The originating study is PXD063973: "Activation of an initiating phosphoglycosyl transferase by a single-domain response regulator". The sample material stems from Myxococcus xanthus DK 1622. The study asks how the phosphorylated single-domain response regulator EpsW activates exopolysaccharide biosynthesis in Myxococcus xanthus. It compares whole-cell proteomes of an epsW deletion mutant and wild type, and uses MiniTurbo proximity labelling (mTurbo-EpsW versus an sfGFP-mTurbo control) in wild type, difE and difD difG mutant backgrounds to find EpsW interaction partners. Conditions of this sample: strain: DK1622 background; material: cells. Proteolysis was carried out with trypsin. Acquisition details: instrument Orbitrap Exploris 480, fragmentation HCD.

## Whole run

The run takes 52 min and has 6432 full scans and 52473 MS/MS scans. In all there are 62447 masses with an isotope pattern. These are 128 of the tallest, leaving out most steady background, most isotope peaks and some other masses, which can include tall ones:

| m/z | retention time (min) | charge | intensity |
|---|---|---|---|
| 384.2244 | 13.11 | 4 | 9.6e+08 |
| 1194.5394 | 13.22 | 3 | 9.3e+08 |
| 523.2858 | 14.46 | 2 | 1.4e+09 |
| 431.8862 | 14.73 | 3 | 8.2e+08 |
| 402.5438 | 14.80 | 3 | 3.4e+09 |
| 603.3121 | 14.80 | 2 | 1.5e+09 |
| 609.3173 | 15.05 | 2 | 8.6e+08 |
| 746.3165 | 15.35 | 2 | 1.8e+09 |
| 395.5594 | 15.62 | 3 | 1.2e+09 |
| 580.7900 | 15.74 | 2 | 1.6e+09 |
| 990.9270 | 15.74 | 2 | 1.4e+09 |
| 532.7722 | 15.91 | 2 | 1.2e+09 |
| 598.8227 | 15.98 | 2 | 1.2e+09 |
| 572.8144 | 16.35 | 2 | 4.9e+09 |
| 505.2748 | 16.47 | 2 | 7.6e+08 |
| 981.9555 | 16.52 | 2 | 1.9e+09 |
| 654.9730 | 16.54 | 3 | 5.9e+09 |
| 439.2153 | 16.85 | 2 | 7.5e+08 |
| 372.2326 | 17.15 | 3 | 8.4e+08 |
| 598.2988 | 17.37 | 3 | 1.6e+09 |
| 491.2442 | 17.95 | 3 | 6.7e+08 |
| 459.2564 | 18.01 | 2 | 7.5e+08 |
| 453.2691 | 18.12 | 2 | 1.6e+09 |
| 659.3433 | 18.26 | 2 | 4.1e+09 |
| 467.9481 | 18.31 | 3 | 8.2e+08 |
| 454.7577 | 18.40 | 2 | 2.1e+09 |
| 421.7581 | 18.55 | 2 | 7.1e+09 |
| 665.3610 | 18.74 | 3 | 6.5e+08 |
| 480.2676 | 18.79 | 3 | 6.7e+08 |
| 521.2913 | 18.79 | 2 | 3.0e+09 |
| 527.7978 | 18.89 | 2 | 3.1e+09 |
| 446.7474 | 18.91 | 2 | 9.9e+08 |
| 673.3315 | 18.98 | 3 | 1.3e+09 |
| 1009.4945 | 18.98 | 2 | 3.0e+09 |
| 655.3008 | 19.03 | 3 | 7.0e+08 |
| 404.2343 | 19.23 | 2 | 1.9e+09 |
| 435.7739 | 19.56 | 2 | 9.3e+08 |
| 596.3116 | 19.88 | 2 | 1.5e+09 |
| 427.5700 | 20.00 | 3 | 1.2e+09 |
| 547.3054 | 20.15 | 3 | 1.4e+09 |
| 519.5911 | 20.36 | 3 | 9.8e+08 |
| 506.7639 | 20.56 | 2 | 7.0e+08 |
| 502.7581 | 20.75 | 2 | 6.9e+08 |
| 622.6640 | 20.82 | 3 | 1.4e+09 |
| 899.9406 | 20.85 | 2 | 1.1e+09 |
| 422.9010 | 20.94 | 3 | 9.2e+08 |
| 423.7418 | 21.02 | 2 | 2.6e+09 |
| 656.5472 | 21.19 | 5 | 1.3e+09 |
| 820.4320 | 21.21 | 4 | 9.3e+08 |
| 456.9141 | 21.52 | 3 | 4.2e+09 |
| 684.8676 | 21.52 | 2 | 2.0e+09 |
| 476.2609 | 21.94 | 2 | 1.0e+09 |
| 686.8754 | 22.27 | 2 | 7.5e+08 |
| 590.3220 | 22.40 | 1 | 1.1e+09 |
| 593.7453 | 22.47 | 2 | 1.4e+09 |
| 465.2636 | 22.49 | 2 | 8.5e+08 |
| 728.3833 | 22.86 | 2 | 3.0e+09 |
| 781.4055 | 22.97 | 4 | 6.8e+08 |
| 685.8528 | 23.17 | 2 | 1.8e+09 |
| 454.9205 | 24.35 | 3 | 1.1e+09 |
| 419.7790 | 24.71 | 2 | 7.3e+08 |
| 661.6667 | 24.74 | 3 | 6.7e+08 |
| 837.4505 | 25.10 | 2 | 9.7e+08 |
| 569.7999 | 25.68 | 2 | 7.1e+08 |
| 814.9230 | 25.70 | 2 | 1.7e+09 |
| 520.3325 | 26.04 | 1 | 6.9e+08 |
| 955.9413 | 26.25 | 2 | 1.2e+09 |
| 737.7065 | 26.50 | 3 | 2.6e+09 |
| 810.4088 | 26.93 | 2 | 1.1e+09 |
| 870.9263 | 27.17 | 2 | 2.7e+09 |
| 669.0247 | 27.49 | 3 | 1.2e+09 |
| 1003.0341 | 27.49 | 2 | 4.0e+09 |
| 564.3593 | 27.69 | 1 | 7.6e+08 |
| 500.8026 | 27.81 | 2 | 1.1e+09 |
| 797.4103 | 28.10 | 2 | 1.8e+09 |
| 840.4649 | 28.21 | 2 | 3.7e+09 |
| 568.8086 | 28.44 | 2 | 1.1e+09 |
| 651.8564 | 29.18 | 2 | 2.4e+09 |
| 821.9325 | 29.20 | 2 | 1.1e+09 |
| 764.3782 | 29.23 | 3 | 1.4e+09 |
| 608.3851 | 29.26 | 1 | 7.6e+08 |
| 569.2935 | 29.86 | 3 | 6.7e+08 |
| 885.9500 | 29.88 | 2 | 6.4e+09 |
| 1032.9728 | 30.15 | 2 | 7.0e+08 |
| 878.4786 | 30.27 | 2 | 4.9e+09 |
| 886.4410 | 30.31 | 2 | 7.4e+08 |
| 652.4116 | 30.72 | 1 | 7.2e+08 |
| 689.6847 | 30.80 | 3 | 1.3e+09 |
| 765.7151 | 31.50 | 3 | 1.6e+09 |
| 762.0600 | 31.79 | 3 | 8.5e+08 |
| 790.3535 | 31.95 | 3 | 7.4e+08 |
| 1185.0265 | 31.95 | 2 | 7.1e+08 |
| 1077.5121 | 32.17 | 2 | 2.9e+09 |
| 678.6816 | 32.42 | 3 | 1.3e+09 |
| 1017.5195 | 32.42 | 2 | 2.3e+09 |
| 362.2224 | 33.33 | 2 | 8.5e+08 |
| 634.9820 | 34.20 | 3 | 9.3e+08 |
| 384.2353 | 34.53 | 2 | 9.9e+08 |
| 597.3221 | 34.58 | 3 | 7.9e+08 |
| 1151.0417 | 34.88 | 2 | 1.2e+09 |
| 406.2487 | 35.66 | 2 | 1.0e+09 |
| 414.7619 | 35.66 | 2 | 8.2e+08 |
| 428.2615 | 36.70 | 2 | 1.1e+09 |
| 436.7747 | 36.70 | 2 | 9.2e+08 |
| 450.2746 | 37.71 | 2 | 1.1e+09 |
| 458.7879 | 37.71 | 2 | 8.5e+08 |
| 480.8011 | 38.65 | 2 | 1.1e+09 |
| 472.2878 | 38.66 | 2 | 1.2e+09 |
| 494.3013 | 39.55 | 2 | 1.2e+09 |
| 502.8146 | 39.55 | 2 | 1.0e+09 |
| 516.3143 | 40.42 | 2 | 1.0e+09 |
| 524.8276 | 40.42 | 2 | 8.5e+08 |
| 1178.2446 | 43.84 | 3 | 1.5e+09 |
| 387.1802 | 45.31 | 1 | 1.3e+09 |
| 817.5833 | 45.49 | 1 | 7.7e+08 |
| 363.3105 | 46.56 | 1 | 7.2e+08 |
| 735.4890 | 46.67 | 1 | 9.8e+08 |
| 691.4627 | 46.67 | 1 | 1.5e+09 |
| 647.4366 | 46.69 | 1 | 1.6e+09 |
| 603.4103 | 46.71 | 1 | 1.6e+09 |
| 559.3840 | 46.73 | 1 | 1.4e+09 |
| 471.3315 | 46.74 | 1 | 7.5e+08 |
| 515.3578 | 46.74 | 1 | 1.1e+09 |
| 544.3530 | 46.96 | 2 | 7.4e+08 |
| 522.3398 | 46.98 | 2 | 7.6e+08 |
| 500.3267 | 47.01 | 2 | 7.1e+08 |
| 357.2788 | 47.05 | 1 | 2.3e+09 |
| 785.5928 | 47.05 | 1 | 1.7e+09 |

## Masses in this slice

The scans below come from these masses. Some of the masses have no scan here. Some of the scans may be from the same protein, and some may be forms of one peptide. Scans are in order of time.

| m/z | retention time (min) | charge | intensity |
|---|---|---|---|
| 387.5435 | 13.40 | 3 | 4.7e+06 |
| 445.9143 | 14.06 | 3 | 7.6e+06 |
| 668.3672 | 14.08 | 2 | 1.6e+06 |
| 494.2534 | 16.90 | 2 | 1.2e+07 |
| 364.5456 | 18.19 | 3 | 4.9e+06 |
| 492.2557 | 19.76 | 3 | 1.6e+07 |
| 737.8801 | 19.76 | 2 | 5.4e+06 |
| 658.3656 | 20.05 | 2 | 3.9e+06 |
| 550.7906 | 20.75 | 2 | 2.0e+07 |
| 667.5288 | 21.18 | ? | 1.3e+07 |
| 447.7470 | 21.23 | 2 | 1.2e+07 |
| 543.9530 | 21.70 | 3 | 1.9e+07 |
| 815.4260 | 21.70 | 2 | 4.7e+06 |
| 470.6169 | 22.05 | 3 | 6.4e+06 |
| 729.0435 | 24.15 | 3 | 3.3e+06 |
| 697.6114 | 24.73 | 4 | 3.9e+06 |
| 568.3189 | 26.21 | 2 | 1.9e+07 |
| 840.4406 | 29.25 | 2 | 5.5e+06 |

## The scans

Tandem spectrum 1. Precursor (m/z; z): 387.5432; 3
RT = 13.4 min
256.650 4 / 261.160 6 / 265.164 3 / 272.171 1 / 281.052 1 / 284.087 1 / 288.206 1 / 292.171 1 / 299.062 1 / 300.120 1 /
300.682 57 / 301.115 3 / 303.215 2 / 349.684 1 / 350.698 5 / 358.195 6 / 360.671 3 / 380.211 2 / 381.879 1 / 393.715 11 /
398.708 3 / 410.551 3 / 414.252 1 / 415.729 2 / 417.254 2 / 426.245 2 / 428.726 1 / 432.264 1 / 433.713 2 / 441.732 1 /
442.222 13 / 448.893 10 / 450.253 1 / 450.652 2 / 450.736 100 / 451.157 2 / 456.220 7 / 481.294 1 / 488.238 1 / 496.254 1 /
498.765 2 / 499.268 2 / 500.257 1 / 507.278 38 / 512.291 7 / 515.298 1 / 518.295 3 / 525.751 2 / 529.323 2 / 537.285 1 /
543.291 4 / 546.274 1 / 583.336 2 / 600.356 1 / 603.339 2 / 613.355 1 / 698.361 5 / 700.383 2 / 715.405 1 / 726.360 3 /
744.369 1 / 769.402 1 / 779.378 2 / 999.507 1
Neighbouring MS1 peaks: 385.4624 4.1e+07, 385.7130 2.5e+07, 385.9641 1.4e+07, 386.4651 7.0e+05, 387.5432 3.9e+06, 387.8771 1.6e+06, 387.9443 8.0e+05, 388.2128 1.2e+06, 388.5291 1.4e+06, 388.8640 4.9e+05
Likeliest peptide: FLNADAPTRR (prob. 99%)
Assignments: 432.264 [y(3)] | 529.323 [y(4)] | 265.164 [y(4)²⁺] | 600.356 [y(5)] | 300.682 [y(5)²⁺] | 358.195 [y(6)²⁺] | 393.715 [y(7)²⁺] | 450.736 [y(8)²⁺] | 507.278 [y(9)²⁺] | 261.160 [b(2)] | 512.291 [y(4)-NH3] | 256.650 [y(4)-NH3²⁺] | 583.336 [y(5)-NH3] | 292.171 [y(5)-NH3²⁺] | 698.361 [y(6)-NH3] | 349.684 [y(6)-NH3²⁺] | 769.402 [y(7)-NH3] | 441.732 [y(8)-H2O²⁺] | 442.222 [y(8)-NH3²⁺] | 498.765 [y(9)-NH3²⁺] | 301.115 [internal NAD] | 426.245 [internal APTR] | 499.268 [y(9)-NH3²⁺+i]

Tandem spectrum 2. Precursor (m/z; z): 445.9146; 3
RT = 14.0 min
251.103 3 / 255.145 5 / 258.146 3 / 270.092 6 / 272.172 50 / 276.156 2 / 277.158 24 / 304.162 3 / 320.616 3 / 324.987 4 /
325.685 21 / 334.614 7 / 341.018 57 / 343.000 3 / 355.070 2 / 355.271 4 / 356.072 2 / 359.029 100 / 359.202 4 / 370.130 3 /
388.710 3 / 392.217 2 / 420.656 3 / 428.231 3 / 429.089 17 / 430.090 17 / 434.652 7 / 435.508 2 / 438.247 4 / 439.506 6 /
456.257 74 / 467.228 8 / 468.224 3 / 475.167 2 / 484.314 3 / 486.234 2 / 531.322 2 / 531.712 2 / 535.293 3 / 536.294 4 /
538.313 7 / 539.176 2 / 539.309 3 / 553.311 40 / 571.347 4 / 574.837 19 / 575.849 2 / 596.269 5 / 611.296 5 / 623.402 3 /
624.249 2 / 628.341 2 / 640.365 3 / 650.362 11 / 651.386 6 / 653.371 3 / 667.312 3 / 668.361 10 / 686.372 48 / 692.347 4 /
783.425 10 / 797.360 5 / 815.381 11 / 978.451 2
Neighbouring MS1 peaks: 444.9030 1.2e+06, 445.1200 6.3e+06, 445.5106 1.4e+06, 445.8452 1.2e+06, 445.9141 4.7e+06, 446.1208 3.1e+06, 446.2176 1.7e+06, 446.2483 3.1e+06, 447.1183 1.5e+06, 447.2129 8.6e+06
Likeliest peptide: KLLESDPPPSPR (prob. 99%)
Assignments: 272.172 [y(2)] | 359.202 [y(3)] | 456.257 [y(4)] | 553.311 [y(5)] | 277.158 [y(5)²⁺] | 650.362 [y(6)] | 325.685 [y(6)²⁺] | 355.271 [b(3)] | 484.314 [b(4)] | 571.347 [b(5)] | 686.372 [b(6)] | 783.425 [b(7)] | 392.217 [b(7)²⁺] | 255.145 [y(2)-NH3] | 438.247 [y(4)-H2O] | 535.293 [y(5)-H2O] | 668.361 [b(6)-H2O]

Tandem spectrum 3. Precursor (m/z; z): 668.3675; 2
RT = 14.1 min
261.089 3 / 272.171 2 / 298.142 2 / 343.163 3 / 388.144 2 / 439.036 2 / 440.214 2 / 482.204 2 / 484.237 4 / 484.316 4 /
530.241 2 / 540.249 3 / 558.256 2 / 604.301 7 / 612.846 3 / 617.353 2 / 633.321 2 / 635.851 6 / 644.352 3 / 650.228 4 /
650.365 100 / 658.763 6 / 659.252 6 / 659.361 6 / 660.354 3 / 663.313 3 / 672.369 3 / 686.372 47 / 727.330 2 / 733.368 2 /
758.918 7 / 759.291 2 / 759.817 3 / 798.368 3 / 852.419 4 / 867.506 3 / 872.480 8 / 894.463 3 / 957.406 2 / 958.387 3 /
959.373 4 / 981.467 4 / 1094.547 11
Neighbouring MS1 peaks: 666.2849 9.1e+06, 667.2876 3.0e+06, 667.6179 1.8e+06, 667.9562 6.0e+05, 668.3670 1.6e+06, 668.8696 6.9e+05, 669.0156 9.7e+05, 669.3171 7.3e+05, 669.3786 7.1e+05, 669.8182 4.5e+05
The same neutral mass as scan 2, at another charge and at about the same time. The peaks in common include scan 2's b(4), b(6), y(2) and y(6).
Likeliest peptide: KLLESDPPPSPR (prob. 90%)
Assignments: 272.171 [y(2)] | 650.365 [y(6)] | 852.419 [y(8)] | 981.467 [y(9)] | 1094.547 [y(10)] | 484.316 [b(4)] | 686.372 [b(6)] | 659.361 [precursor-H2O²⁺]

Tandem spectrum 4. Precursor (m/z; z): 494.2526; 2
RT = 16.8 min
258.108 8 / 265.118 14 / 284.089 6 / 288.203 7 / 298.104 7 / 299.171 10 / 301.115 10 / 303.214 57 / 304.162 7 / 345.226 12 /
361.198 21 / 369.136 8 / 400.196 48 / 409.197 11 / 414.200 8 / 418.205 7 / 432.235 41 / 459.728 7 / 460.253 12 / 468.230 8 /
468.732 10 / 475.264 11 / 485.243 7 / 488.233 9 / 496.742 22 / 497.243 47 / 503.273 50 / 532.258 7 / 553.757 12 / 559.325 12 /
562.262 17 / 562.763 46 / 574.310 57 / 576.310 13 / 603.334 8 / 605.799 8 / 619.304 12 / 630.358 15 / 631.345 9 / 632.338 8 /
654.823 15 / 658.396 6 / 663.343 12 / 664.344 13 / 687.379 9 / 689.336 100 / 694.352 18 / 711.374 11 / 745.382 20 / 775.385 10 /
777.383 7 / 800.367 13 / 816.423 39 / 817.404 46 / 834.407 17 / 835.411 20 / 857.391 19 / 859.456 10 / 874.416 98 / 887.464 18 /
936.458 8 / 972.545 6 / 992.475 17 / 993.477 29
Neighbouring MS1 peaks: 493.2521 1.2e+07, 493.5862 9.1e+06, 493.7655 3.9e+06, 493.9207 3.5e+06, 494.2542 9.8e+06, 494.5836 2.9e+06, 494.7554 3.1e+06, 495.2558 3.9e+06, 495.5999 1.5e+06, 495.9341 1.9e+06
Likeliest peptide: LGQDAAAWR (prob. 99%)
Assignments: 361.198 [y(2)] | 432.235 [y(3)] | 503.273 [y(4)] | 574.310 [y(5)] | 689.336 [y(6)] | 409.197 [y(7)²⁺] | 874.416 [y(8)] | 299.171 [b(3)] | 414.200 [b(4)] | 800.367 [y(7)-NH3] | 400.196 [y(7)-H2O²⁺] | 857.391 [y(8)-NH3] | 258.108 [internal DAA] | 301.115 [internal GQD]
Probably co-isolated: GIALMGTGNSTGDKR [z=3] - 303.214 [y(2)] | 475.264 [y(4)] | 576.310 [y(5)] | 663.343 [y(6)] | 777.383 [y(7)] | 834.407 [y(8)] | 992.475 [y(10)]

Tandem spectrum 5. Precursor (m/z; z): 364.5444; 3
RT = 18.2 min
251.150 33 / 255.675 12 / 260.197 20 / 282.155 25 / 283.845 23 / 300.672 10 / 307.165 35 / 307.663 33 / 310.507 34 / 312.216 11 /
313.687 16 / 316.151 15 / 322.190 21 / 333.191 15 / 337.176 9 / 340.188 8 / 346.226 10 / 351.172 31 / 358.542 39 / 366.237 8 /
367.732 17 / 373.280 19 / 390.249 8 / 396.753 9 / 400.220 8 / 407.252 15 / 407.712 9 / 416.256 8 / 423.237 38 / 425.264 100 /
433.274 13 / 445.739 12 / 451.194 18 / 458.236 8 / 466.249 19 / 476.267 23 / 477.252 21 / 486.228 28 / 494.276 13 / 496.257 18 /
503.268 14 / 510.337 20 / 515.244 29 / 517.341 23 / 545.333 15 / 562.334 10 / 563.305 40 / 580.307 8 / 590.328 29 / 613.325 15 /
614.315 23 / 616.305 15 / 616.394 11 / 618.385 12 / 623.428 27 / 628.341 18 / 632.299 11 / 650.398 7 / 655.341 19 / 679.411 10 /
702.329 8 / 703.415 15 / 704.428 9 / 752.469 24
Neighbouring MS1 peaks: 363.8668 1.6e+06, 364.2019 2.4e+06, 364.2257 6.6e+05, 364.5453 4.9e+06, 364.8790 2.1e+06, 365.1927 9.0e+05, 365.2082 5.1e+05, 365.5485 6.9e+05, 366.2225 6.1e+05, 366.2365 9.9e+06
Likeliest peptide: QNPELHLIK (prob. 99%)
Assignments: 260.197 [y(2)] | 373.280 [y(3)] | 510.337 [y(4)] | 255.675 [y(4)²⁺] | 623.428 [y(5)] | 312.216 [y(5)²⁺] | 752.469 [y(6)] | 425.264 [y(7)²⁺] | 283.845 [y(7)³⁺] | 367.732 [y(6)-H2O²⁺] | 416.256 [y(7)-H2O²⁺] | 451.194 [b(4)-H2O] | 702.329 [b(6)-NH3] | 351.172 [b(6)-H2O²⁺] | 407.712 [b(7)-H2O²⁺] | 358.542 [precursor-H2O³⁺] | 340.188 [internal PEL] | 590.328 [internal PELHL] | 703.415 [internal PELHLI]

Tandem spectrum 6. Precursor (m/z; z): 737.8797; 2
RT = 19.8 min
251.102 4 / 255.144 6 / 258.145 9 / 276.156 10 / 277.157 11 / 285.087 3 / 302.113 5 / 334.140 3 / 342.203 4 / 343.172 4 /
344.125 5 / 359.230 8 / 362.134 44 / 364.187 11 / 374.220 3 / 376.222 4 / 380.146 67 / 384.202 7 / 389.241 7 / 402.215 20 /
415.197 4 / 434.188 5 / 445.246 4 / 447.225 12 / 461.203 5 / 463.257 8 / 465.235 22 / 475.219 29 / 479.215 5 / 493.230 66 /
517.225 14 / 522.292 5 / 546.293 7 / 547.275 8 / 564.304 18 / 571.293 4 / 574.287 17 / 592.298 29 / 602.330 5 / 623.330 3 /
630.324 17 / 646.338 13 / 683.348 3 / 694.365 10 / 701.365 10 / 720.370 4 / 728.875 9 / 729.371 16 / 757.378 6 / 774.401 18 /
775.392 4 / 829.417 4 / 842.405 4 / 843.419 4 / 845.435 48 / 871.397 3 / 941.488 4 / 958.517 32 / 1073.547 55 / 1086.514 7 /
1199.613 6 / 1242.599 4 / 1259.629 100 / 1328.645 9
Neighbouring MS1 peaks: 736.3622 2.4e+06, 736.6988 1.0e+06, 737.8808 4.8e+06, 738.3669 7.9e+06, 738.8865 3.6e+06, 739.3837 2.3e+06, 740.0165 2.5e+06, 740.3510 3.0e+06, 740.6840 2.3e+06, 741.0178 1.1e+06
Likeliest peptide: SKWDLAQEQLEK (prob. 99%)
Assignments: 276.156 [y(2)] | 389.241 [y(3)] | 646.338 [y(5)] | 774.401 [y(6)] | 845.435 [y(7)] | 958.517 [y(8)] | 1073.547 [y(9)] | 1259.629 [y(10)] | 694.365 [y(11)²⁺] | 402.215 [b(3)] | 630.324 [b(5)] | 701.365 [b(6)] | 829.417 [b(7)] | 1086.514 [b(9)] | 1199.613 [b(10)] | 1328.645 [b(11)] | 258.145 [y(2)-H2O] | 757.378 [y(6)-NH3] | 941.488 [y(8)-NH3] | 1242.599 [y(10)-NH3] | 384.202 [b(3)-H2O] | 683.348 [b(6)-H2O] | 374.220 [a(3)] | 602.330 [a(5)] | 728.875 [precursor-H2O²⁺] | 729.371 [precursor-NH3²⁺] | 302.113 [internal WD] | 415.197 [internal WDL]

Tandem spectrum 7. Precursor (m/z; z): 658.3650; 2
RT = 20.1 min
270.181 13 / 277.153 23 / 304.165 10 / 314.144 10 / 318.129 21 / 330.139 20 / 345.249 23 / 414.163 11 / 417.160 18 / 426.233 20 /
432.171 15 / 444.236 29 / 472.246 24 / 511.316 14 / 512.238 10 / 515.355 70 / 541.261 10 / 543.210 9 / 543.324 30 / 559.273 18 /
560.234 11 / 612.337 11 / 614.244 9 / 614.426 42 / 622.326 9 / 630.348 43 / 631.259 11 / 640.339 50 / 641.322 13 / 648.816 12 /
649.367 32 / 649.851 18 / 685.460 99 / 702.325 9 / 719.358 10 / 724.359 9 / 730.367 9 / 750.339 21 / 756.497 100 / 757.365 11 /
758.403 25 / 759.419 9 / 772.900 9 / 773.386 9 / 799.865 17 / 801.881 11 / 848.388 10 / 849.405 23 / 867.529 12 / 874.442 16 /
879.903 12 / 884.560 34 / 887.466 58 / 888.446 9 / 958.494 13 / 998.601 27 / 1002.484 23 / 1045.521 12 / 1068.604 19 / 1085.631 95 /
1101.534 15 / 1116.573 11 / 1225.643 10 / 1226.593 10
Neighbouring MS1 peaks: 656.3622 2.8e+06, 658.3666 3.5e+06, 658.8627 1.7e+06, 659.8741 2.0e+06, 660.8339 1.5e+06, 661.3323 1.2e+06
Likeliest peptide: TESNQAAVGLVVK (prob. 99%)
Assignments: 345.249 [y(3)] | 515.355 [y(5)] | 614.426 [y(6)] | 685.460 [y(7)] | 756.497 [y(8)] | 884.560 [y(9)] | 998.601 [y(10)] | 1085.631 [y(11)] | 543.324 [y(11)²⁺] | 318.129 [b(3)] | 432.171 [b(4)] | 560.234 [b(5)] | 867.529 [y(9)-NH3] | 1068.604 [y(11)-NH3] | 414.163 [b(4)-H2O] | 543.210 [b(5)-NH3] | 614.244 [b(6)-NH3] | 649.367 [precursor-H2O²⁺] | 649.851 [precursor-NH3²⁺] | 270.181 [internal VGL] | 314.144 [internal NQA] | 330.139 [internal SNQ]

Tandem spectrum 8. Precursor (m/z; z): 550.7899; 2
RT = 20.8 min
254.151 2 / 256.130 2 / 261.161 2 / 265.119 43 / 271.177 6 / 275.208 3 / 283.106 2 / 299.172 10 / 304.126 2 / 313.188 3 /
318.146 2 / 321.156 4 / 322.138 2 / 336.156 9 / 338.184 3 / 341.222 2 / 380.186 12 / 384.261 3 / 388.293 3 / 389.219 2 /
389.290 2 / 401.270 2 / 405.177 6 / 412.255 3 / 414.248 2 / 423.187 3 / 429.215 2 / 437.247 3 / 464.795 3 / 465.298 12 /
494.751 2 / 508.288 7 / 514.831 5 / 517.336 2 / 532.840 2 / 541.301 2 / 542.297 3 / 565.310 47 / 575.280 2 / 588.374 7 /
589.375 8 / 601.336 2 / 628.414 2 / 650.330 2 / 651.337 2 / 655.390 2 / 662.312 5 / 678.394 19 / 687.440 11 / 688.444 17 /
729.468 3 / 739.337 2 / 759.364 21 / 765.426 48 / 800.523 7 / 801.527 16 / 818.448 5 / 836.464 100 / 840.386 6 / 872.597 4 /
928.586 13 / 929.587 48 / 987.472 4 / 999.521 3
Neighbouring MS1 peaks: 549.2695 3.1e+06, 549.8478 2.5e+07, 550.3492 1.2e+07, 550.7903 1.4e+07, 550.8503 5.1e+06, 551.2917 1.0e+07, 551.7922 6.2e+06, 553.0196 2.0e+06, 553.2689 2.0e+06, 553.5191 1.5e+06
Likeliest peptide: TYASLGAVYR (prob. 99%)
Assignments: 338.184 [y(2)] | 437.247 [y(3)] | 508.288 [y(4)] | 565.310 [y(5)] | 678.394 [y(6)] | 765.426 [y(7)] | 836.464 [y(8)] | 999.521 [y(9)] | 265.119 [b(2)] | 336.156 [b(3)] | 423.187 [b(4)] | 321.156 [y(2)-NH3] | 818.448 [y(8)-H2O] | 318.146 [b(3)-H2O] | 405.177 [b(4)-H2O] | 575.280 [b(6)-H2O] | 322.138 [internal YAS] | 341.222 [internal LGAV]
Probably co-isolated: AVGAIVAELKK [z=2] - 275.208 [y(2)] | 299.172 [b(4)] | 388.293 [y(3)] | 412.255 [b(5)] | 517.336 [y(4)] | 588.374 [y(5)] | 687.440 [y(6)] | 800.523 [y(7)] | 928.586 [y(9)]

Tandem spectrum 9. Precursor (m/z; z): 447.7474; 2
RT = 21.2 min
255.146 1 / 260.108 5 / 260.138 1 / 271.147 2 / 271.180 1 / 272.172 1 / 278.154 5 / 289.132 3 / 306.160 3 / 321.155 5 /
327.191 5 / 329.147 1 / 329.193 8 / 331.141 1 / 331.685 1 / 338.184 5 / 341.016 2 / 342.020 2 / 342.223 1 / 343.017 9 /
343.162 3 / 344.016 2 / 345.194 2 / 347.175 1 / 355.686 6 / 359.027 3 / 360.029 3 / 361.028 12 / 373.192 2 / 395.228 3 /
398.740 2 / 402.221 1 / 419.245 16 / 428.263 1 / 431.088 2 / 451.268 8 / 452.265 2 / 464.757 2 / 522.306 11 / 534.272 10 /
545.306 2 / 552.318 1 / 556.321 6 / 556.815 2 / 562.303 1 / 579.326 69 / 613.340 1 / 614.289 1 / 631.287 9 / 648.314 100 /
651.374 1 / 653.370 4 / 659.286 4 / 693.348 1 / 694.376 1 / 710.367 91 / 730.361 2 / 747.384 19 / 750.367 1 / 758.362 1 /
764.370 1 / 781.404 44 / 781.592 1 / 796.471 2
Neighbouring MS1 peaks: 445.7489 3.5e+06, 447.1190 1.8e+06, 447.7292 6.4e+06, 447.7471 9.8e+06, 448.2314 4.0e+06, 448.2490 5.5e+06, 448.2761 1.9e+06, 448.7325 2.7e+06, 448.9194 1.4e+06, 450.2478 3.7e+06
Likeliest peptide: LAMGAIYR (prob. 99%)
Assignments: 338.184 [y(2)] | 451.268 [y(3)] | 522.306 [y(4)] | 579.326 [y(5)] | 710.367 [y(6)] | 355.686 [y(6)²⁺] | 781.404 [y(7)] | 373.192 [b(4)] | 321.155 [y(2)-NH3] | 562.303 [y(5)-NH3] | 693.348 [y(6)-NH3] | 347.175 [y(6)-NH3²⁺] | 764.370 [y(7)-NH3] | 345.194 [a(4)] | 260.108 [internal AMG]
Probably co-isolated: FVNDLMR [z=2] - 306.160 [y(2)] | 419.245 [y(3)] | 534.272 [y(4)] | 648.314 [y(5)] | 747.384 [y(6)]

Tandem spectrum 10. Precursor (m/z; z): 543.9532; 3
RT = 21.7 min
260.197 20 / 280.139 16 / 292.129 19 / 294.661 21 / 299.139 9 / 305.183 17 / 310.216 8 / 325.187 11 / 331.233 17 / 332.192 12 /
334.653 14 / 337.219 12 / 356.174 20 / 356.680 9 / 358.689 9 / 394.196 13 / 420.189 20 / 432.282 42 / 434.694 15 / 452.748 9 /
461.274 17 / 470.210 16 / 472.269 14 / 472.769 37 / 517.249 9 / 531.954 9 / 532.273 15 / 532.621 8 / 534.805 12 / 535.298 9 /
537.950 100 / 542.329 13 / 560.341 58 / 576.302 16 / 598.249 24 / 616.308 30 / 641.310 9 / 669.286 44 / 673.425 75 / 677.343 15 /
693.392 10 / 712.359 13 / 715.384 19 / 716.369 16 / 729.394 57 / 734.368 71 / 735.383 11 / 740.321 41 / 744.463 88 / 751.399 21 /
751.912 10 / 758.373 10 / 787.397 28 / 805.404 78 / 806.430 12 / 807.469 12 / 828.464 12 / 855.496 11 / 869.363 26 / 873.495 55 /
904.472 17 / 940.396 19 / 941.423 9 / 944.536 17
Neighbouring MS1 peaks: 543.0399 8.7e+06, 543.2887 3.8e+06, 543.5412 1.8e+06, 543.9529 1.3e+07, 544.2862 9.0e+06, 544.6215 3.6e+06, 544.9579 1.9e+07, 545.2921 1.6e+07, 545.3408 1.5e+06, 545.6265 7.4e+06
Likeliest peptide: QGGEKDAAEALQTALK (prob. 99%)
Assignments: 260.197 [y(2)] | 331.233 [y(3)] | 432.282 [y(4)] | 560.341 [y(5)] | 673.425 [y(6)] | 337.219 [y(6)²⁺] | 744.463 [y(7)] | 944.536 [y(9)] | 751.399 [y(15)²⁺] | 542.329 [y(5)-H2O] | 855.496 [y(8)-H2O] | 598.249 [b(6)-NH3] | 299.139 [b(6)-H2O²⁺] | 669.286 [b(7)-NH3] | 334.653 [b(7)-H2O²⁺] | 740.321 [b(8)-NH3] | 869.363 [b(9)-NH3] | 434.694 [b(9)-H2O²⁺] | 940.396 [b(10)-NH3] | 470.210 [b(10)-H2O²⁺] | 641.310 [b(13)-H2O²⁺] | 537.950 [precursor-H2O³⁺]

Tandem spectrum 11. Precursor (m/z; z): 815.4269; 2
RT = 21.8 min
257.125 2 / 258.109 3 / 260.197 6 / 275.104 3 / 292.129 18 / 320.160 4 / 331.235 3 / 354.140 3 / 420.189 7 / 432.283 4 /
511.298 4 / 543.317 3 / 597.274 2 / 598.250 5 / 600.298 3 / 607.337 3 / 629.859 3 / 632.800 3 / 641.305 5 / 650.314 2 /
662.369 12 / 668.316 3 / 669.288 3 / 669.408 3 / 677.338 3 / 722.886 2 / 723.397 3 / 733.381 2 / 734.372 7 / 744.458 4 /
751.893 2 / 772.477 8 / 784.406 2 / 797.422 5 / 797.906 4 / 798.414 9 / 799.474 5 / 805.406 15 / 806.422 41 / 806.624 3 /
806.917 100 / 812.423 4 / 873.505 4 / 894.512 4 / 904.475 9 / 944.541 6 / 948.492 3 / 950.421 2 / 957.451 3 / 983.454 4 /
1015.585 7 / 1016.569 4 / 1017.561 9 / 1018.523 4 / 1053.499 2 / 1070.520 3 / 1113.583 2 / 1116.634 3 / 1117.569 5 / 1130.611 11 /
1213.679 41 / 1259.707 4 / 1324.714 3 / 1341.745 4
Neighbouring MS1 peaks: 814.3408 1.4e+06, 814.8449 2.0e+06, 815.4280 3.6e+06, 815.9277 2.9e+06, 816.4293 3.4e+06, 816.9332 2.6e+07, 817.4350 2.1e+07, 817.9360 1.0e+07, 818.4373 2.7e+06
Same neutral mass as scan 10, at another charge and at about the same time. Shared peaks include scan 10's y(2), y(3), y(4), y(7) and y(9).
Likeliest peptide: QGGEKDAAEALQTALK (prob. 99%)
Assignments: 260.197 [y(2)] | 331.235 [y(3)] | 432.283 [y(4)] | 744.458 [y(7)] | 873.505 [y(8)] | 944.541 [y(9)] | 1015.585 [y(10)] | 1130.611 [y(11)] | 629.859 [y(12)²⁺] | 722.886 [y(14)²⁺] | 1070.520 [b(11)] | 650.314 [b(13)²⁺] | 543.317 [y(5)-NH3] | 1113.583 [y(11)-NH3] | 354.140 [b(4)-H2O] | 598.250 [b(6)-NH3] | 669.288 [b(7)-NH3] | 1053.499 [b(11)-NH3] | 641.305 [b(13)-H2O²⁺] | 806.422 [precursor-H2O²⁺] | 806.917 [precursor-NH3²⁺] | 258.109 [internal DAA]

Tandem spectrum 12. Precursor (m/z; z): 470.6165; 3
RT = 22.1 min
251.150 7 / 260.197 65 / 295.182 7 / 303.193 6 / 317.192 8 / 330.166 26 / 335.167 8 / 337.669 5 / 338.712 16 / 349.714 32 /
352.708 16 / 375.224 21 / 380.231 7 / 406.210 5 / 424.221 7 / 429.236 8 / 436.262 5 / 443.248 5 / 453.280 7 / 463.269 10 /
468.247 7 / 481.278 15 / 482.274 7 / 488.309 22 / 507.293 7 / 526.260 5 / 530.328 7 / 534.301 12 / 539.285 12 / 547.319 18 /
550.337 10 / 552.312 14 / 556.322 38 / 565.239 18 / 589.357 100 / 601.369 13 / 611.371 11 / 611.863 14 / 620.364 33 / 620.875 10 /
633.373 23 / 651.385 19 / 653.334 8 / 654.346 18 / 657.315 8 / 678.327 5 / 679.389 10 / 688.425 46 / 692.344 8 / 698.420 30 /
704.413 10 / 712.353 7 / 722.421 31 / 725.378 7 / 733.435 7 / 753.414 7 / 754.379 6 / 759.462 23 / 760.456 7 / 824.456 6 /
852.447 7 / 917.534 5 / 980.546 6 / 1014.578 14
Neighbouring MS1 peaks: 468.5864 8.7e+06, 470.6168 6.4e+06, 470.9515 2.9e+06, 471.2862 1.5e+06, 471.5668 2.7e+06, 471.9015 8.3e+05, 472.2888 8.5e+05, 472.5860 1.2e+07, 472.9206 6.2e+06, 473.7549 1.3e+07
Likeliest peptide: AVKPPGTAVTLDLK (prob. 99%)
Assignments: 260.197 [y(2)] | 375.224 [y(3)] | 488.309 [y(4)] | 589.357 [y(5)] | 295.182 [y(5)²⁺] | 688.425 [y(6)] | 759.462 [y(7)] | 380.231 [y(7)²⁺] | 917.534 [y(9)] | 1014.578 [y(10)] | 556.322 [y(11)²⁺] | 620.364 [y(12)²⁺] | 550.337 [b(6)] | 651.385 [b(7)] | 722.421 [b(8)] | 547.319 [y(11)-H2O²⁺] | 611.863 [y(12)-NH3²⁺] | 633.373 [b(7)-H2O] | 317.192 [b(7)-H2O²⁺] | 704.413 [b(8)-H2O] | 352.708 [b(8)-H2O²⁺] | 330.166 [internal TLD] | 424.221 [internal PPGTA] | 429.236 [internal VTLD] | 443.248 [internal TLDL]

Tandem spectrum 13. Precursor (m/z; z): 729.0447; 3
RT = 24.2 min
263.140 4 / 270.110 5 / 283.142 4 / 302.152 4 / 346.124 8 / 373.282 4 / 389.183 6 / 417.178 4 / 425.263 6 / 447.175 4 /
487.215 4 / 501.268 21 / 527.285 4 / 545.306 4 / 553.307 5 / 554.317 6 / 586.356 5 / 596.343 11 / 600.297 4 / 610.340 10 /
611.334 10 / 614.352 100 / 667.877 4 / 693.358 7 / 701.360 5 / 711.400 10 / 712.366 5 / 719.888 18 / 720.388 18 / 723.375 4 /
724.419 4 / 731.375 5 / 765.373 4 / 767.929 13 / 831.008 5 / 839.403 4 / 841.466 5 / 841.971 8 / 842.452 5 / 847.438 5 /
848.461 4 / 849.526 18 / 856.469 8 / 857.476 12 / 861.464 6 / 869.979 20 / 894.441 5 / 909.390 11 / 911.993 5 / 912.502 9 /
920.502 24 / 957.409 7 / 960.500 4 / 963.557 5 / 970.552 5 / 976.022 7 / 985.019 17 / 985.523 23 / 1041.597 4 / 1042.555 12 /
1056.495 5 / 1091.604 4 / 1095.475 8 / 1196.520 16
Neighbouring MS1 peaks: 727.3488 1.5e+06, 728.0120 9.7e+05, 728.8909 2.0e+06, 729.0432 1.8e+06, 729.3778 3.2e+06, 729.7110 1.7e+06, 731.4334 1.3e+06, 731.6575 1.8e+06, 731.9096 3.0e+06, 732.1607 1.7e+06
Likeliest peptide: SEETGFSLDKQNPELHLIK (prob. 99%)
Assignments: 373.282 [y(3)] | 849.526 [y(7)] | 425.263 [y(7)²⁺] | 963.557 [y(8)] | 1091.604 [y(9)] | 667.877 [y(11)²⁺] | 724.419 [y(12)²⁺] | 767.929 [y(13)²⁺] | 841.466 [y(14)²⁺] | 869.979 [y(15)²⁺] | 920.502 [y(16)²⁺] | 985.019 [y(17)²⁺] | 346.124 [b(3)] | 447.175 [b(4)] | 861.464 [y(15)-NH3²⁺] | 911.993 [y(16)-NH3²⁺] | 976.022 [y(17)-H2O²⁺] | 723.375 [precursor-NH3³⁺] | 841.971 [y(14)²⁺+i] | 912.502 [y(16)-NH3²⁺+i] | 985.523 [y(17)²⁺+i]

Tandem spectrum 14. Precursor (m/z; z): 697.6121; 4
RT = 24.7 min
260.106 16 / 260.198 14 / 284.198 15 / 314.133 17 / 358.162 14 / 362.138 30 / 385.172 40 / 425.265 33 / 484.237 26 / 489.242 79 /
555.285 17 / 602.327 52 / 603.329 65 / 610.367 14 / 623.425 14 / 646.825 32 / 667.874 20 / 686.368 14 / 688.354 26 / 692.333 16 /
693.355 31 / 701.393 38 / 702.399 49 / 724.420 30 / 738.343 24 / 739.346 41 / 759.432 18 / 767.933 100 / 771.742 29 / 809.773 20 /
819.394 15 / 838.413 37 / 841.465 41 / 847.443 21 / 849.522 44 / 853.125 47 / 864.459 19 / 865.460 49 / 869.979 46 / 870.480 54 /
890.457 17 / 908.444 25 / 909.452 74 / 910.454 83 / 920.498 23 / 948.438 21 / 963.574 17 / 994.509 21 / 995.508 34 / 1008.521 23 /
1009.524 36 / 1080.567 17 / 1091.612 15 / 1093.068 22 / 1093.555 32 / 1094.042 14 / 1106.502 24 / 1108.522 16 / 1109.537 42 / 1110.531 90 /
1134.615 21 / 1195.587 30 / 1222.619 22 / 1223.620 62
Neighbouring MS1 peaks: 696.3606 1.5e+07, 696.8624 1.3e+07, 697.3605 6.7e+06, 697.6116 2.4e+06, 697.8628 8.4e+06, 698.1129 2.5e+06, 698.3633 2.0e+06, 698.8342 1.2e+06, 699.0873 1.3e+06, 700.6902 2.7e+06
Relative to scan 13, this peptide measures about 602.31 Da heavier. Recurring here: that scan's y(8), y(9), y(11)²⁺, y(12)²⁺, y(13)²⁺, y(14)²⁺, y(15)²⁺ and y(16)²⁺. Shifted by that mass: that scan's b(3) to 948.438 (b(8) here).
Likeliest peptide: TEMLKSEETGFSLDKQNPELHLIK (prob. 99%)
Assignments: 260.198 [y(2)] | 623.425 [y(5)] | 849.522 [y(7)] | 425.265 [y(7)²⁺] | 963.574 [y(8)] | 1091.612 [y(9)] | 610.367 [y(10)²⁺] | 667.874 [y(11)²⁺] | 724.420 [y(12)²⁺] | 767.933 [y(13)²⁺] | 841.465 [y(14)²⁺] | 869.979 [y(15)²⁺] | 920.498 [y(16)²⁺] | 1093.068 [y(19)²⁺] | 771.742 [y(20)³⁺] | 853.125 [y(22)³⁺] | 362.138 [b(3)] | 603.329 [b(5)] | 819.394 [b(7)] | 948.438 [b(8)] | 1106.502 [b(10)] | 759.432 [y(13)-NH3²⁺] | 693.355 [precursor-NH3⁴⁺] | 870.480 [y(15)²⁺+i]
Probably co-isolated: TPDAVAVAFESER [z=2] - 314.133 [b(3)] | 385.172 [b(4)] | 738.343 [y(6)] | 908.444 [y(8)]

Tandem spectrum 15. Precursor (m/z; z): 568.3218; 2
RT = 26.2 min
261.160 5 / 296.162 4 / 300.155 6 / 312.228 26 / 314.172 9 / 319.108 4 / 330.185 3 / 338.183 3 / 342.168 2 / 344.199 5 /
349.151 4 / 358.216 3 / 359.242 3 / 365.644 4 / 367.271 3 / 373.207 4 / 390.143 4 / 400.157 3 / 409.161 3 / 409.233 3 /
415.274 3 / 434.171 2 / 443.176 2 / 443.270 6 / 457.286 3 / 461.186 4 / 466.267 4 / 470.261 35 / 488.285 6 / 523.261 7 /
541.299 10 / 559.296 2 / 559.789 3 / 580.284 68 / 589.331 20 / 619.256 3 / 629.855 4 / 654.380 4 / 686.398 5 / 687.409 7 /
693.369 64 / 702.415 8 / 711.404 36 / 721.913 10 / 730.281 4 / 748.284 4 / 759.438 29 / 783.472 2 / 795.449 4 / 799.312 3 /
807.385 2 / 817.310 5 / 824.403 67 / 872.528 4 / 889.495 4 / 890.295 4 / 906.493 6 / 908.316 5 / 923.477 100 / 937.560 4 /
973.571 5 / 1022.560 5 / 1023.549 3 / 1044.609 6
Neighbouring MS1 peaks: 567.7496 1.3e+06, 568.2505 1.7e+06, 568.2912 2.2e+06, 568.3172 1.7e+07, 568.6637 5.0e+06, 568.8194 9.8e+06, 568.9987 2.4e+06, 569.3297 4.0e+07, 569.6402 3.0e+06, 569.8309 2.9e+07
Likeliest peptide: LVVMLGNAYR (prob. 90%)
Assignments: 338.183 [y(2)] | 523.261 [y(4)] | 580.284 [y(5)] | 693.369 [y(6)] | 824.403 [y(7)] | 923.477 [y(8)] | 312.228 [b(3)] | 443.270 [b(4)] | 807.385 [y(7)-NH3] | 415.274 [a(4)] | 330.185 [internal VVM] | 344.199 [internal VML] | 349.151 [internal NAY]
Probably co-isolated: GGDFGLTEALR [z=2] - 359.242 [y(3)] | 488.285 [y(4)] | 589.331 [y(5)] | 702.415 [y(6)] | 759.438 [y(7)]

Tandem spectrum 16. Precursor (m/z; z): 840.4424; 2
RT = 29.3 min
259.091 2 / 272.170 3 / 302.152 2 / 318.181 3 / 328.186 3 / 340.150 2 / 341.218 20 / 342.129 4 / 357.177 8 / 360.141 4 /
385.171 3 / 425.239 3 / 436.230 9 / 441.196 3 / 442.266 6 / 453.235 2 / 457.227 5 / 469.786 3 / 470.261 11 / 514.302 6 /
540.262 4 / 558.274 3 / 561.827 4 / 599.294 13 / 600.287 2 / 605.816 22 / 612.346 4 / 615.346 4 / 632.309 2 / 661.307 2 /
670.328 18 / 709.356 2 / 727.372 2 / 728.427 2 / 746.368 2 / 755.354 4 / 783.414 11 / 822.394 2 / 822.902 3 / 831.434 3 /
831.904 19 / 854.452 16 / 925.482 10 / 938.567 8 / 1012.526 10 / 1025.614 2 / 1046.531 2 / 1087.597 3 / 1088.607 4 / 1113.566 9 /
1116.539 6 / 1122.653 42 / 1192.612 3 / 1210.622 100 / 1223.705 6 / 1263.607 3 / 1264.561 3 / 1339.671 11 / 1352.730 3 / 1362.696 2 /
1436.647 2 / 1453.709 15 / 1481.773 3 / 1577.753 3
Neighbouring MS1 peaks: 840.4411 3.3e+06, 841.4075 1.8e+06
Likeliest peptide: ILNEPTSAALAYGFGR (prob. 99%)
Assignments: 436.230 [y(4)] | 599.294 [y(5)] | 670.328 [y(6)] | 783.414 [y(7)] | 854.452 [y(8)] | 925.482 [y(9)] | 1012.526 [y(10)] | 1113.566 [y(11)] | 1210.622 [y(12)] | 605.816 [y(12)²⁺] | 1339.671 [y(13)] | 1453.709 [y(14)] | 341.218 [b(3)] | 470.261 [b(4)] | 1192.612 [y(12)-H2O] | 453.235 [b(4)-NH3] | 442.266 [a(4)] | 831.434 [precursor-H2O²⁺] | 357.177 [internal LNE]
Probably co-isolated: VVEETPSPILTPELR [z=2] - 328.186 [b(3)] | 457.227 [b(4)] | 514.302 [y(4)] | 558.274 [b(5)] | 615.346 [y(5)] | 728.427 [y(6)] | 938.567 [y(8)] | 1122.653 [y(10)] | 1223.705 [y(11)]

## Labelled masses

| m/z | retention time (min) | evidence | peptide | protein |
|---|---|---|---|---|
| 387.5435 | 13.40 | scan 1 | FLNADAPTRR | DnaK family protein (Q1D5W3) |
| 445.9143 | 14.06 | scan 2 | KLLESDPPPSPR | Tetratricopeptide repeat protein (Q1D1K3) |
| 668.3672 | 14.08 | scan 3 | KLLESDPPPSPR | Tetratricopeptide repeat protein (Q1D1K3) |
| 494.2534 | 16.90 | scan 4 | LGQDAAAWR | Tetratricopeptide repeat protein (Q1D1K3) |
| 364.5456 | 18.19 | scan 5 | QNPELHLIK | Tetratricopeptide repeat protein (Q1D1K3) |
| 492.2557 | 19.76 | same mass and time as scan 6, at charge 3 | SKWDLAQEQLEK | Tetratricopeptide repeat protein (Q1D1K3) |
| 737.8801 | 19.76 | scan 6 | SKWDLAQEQLEK | Tetratricopeptide repeat protein (Q1D1K3) |
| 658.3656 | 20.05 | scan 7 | TESNQAAVGLVVK | DnaK family protein (Q1D5W3) |
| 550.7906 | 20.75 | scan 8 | TYASLGAVYR | Tetratricopeptide repeat protein (Q1D1K3) |
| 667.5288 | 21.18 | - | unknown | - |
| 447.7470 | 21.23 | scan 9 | LAMGAIYR | Tetratricopeptide repeat protein (Q1D1K3) |
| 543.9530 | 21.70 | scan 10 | QGGEKDAAEALQTALK | Tetratricopeptide repeat protein (Q1D1K3) |
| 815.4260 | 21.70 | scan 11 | QGGEKDAAEALQTALK | Tetratricopeptide repeat protein (Q1D1K3) |
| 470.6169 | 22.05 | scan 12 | AVKPPGTAVTLDLK | DnaK family protein (Q1D5W3) |
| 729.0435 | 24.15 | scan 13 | SEETGFSLDKQNPELHLIK | Tetratricopeptide repeat protein (Q1D1K3) |
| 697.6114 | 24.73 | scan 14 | TEMLKSEETGFSLDKQNPELHLIK | Tetratricopeptide repeat protein (Q1D1K3) |
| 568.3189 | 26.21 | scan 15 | LVVMLGNAYR | Tetratricopeptide repeat protein (Q1D1K3) |
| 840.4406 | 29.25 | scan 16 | ILNEPTSAALAYGFGR | DnaK family protein (Q1D5W3) |

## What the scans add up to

- Scans 1, 7, 12 and 16: 4 peptides of DnaK family protein (MXAN_3778, Q1D5W3). These scans cover residues 2-14, 42-55, 87-96 and 344-359 of its 772 residues.
- Scans 2, 3, 4, 5, 6, 8, 9, 10, 11, 13, 14 and 15: 10 peptides of Tetratricopeptide repeat protein (MXAN_5319, Q1D1K3). These scans cover residues 486-495, 497-505, 545-556, 602-625, 667-682, 690-699, 727-734 and 737-748 of its 841 residues.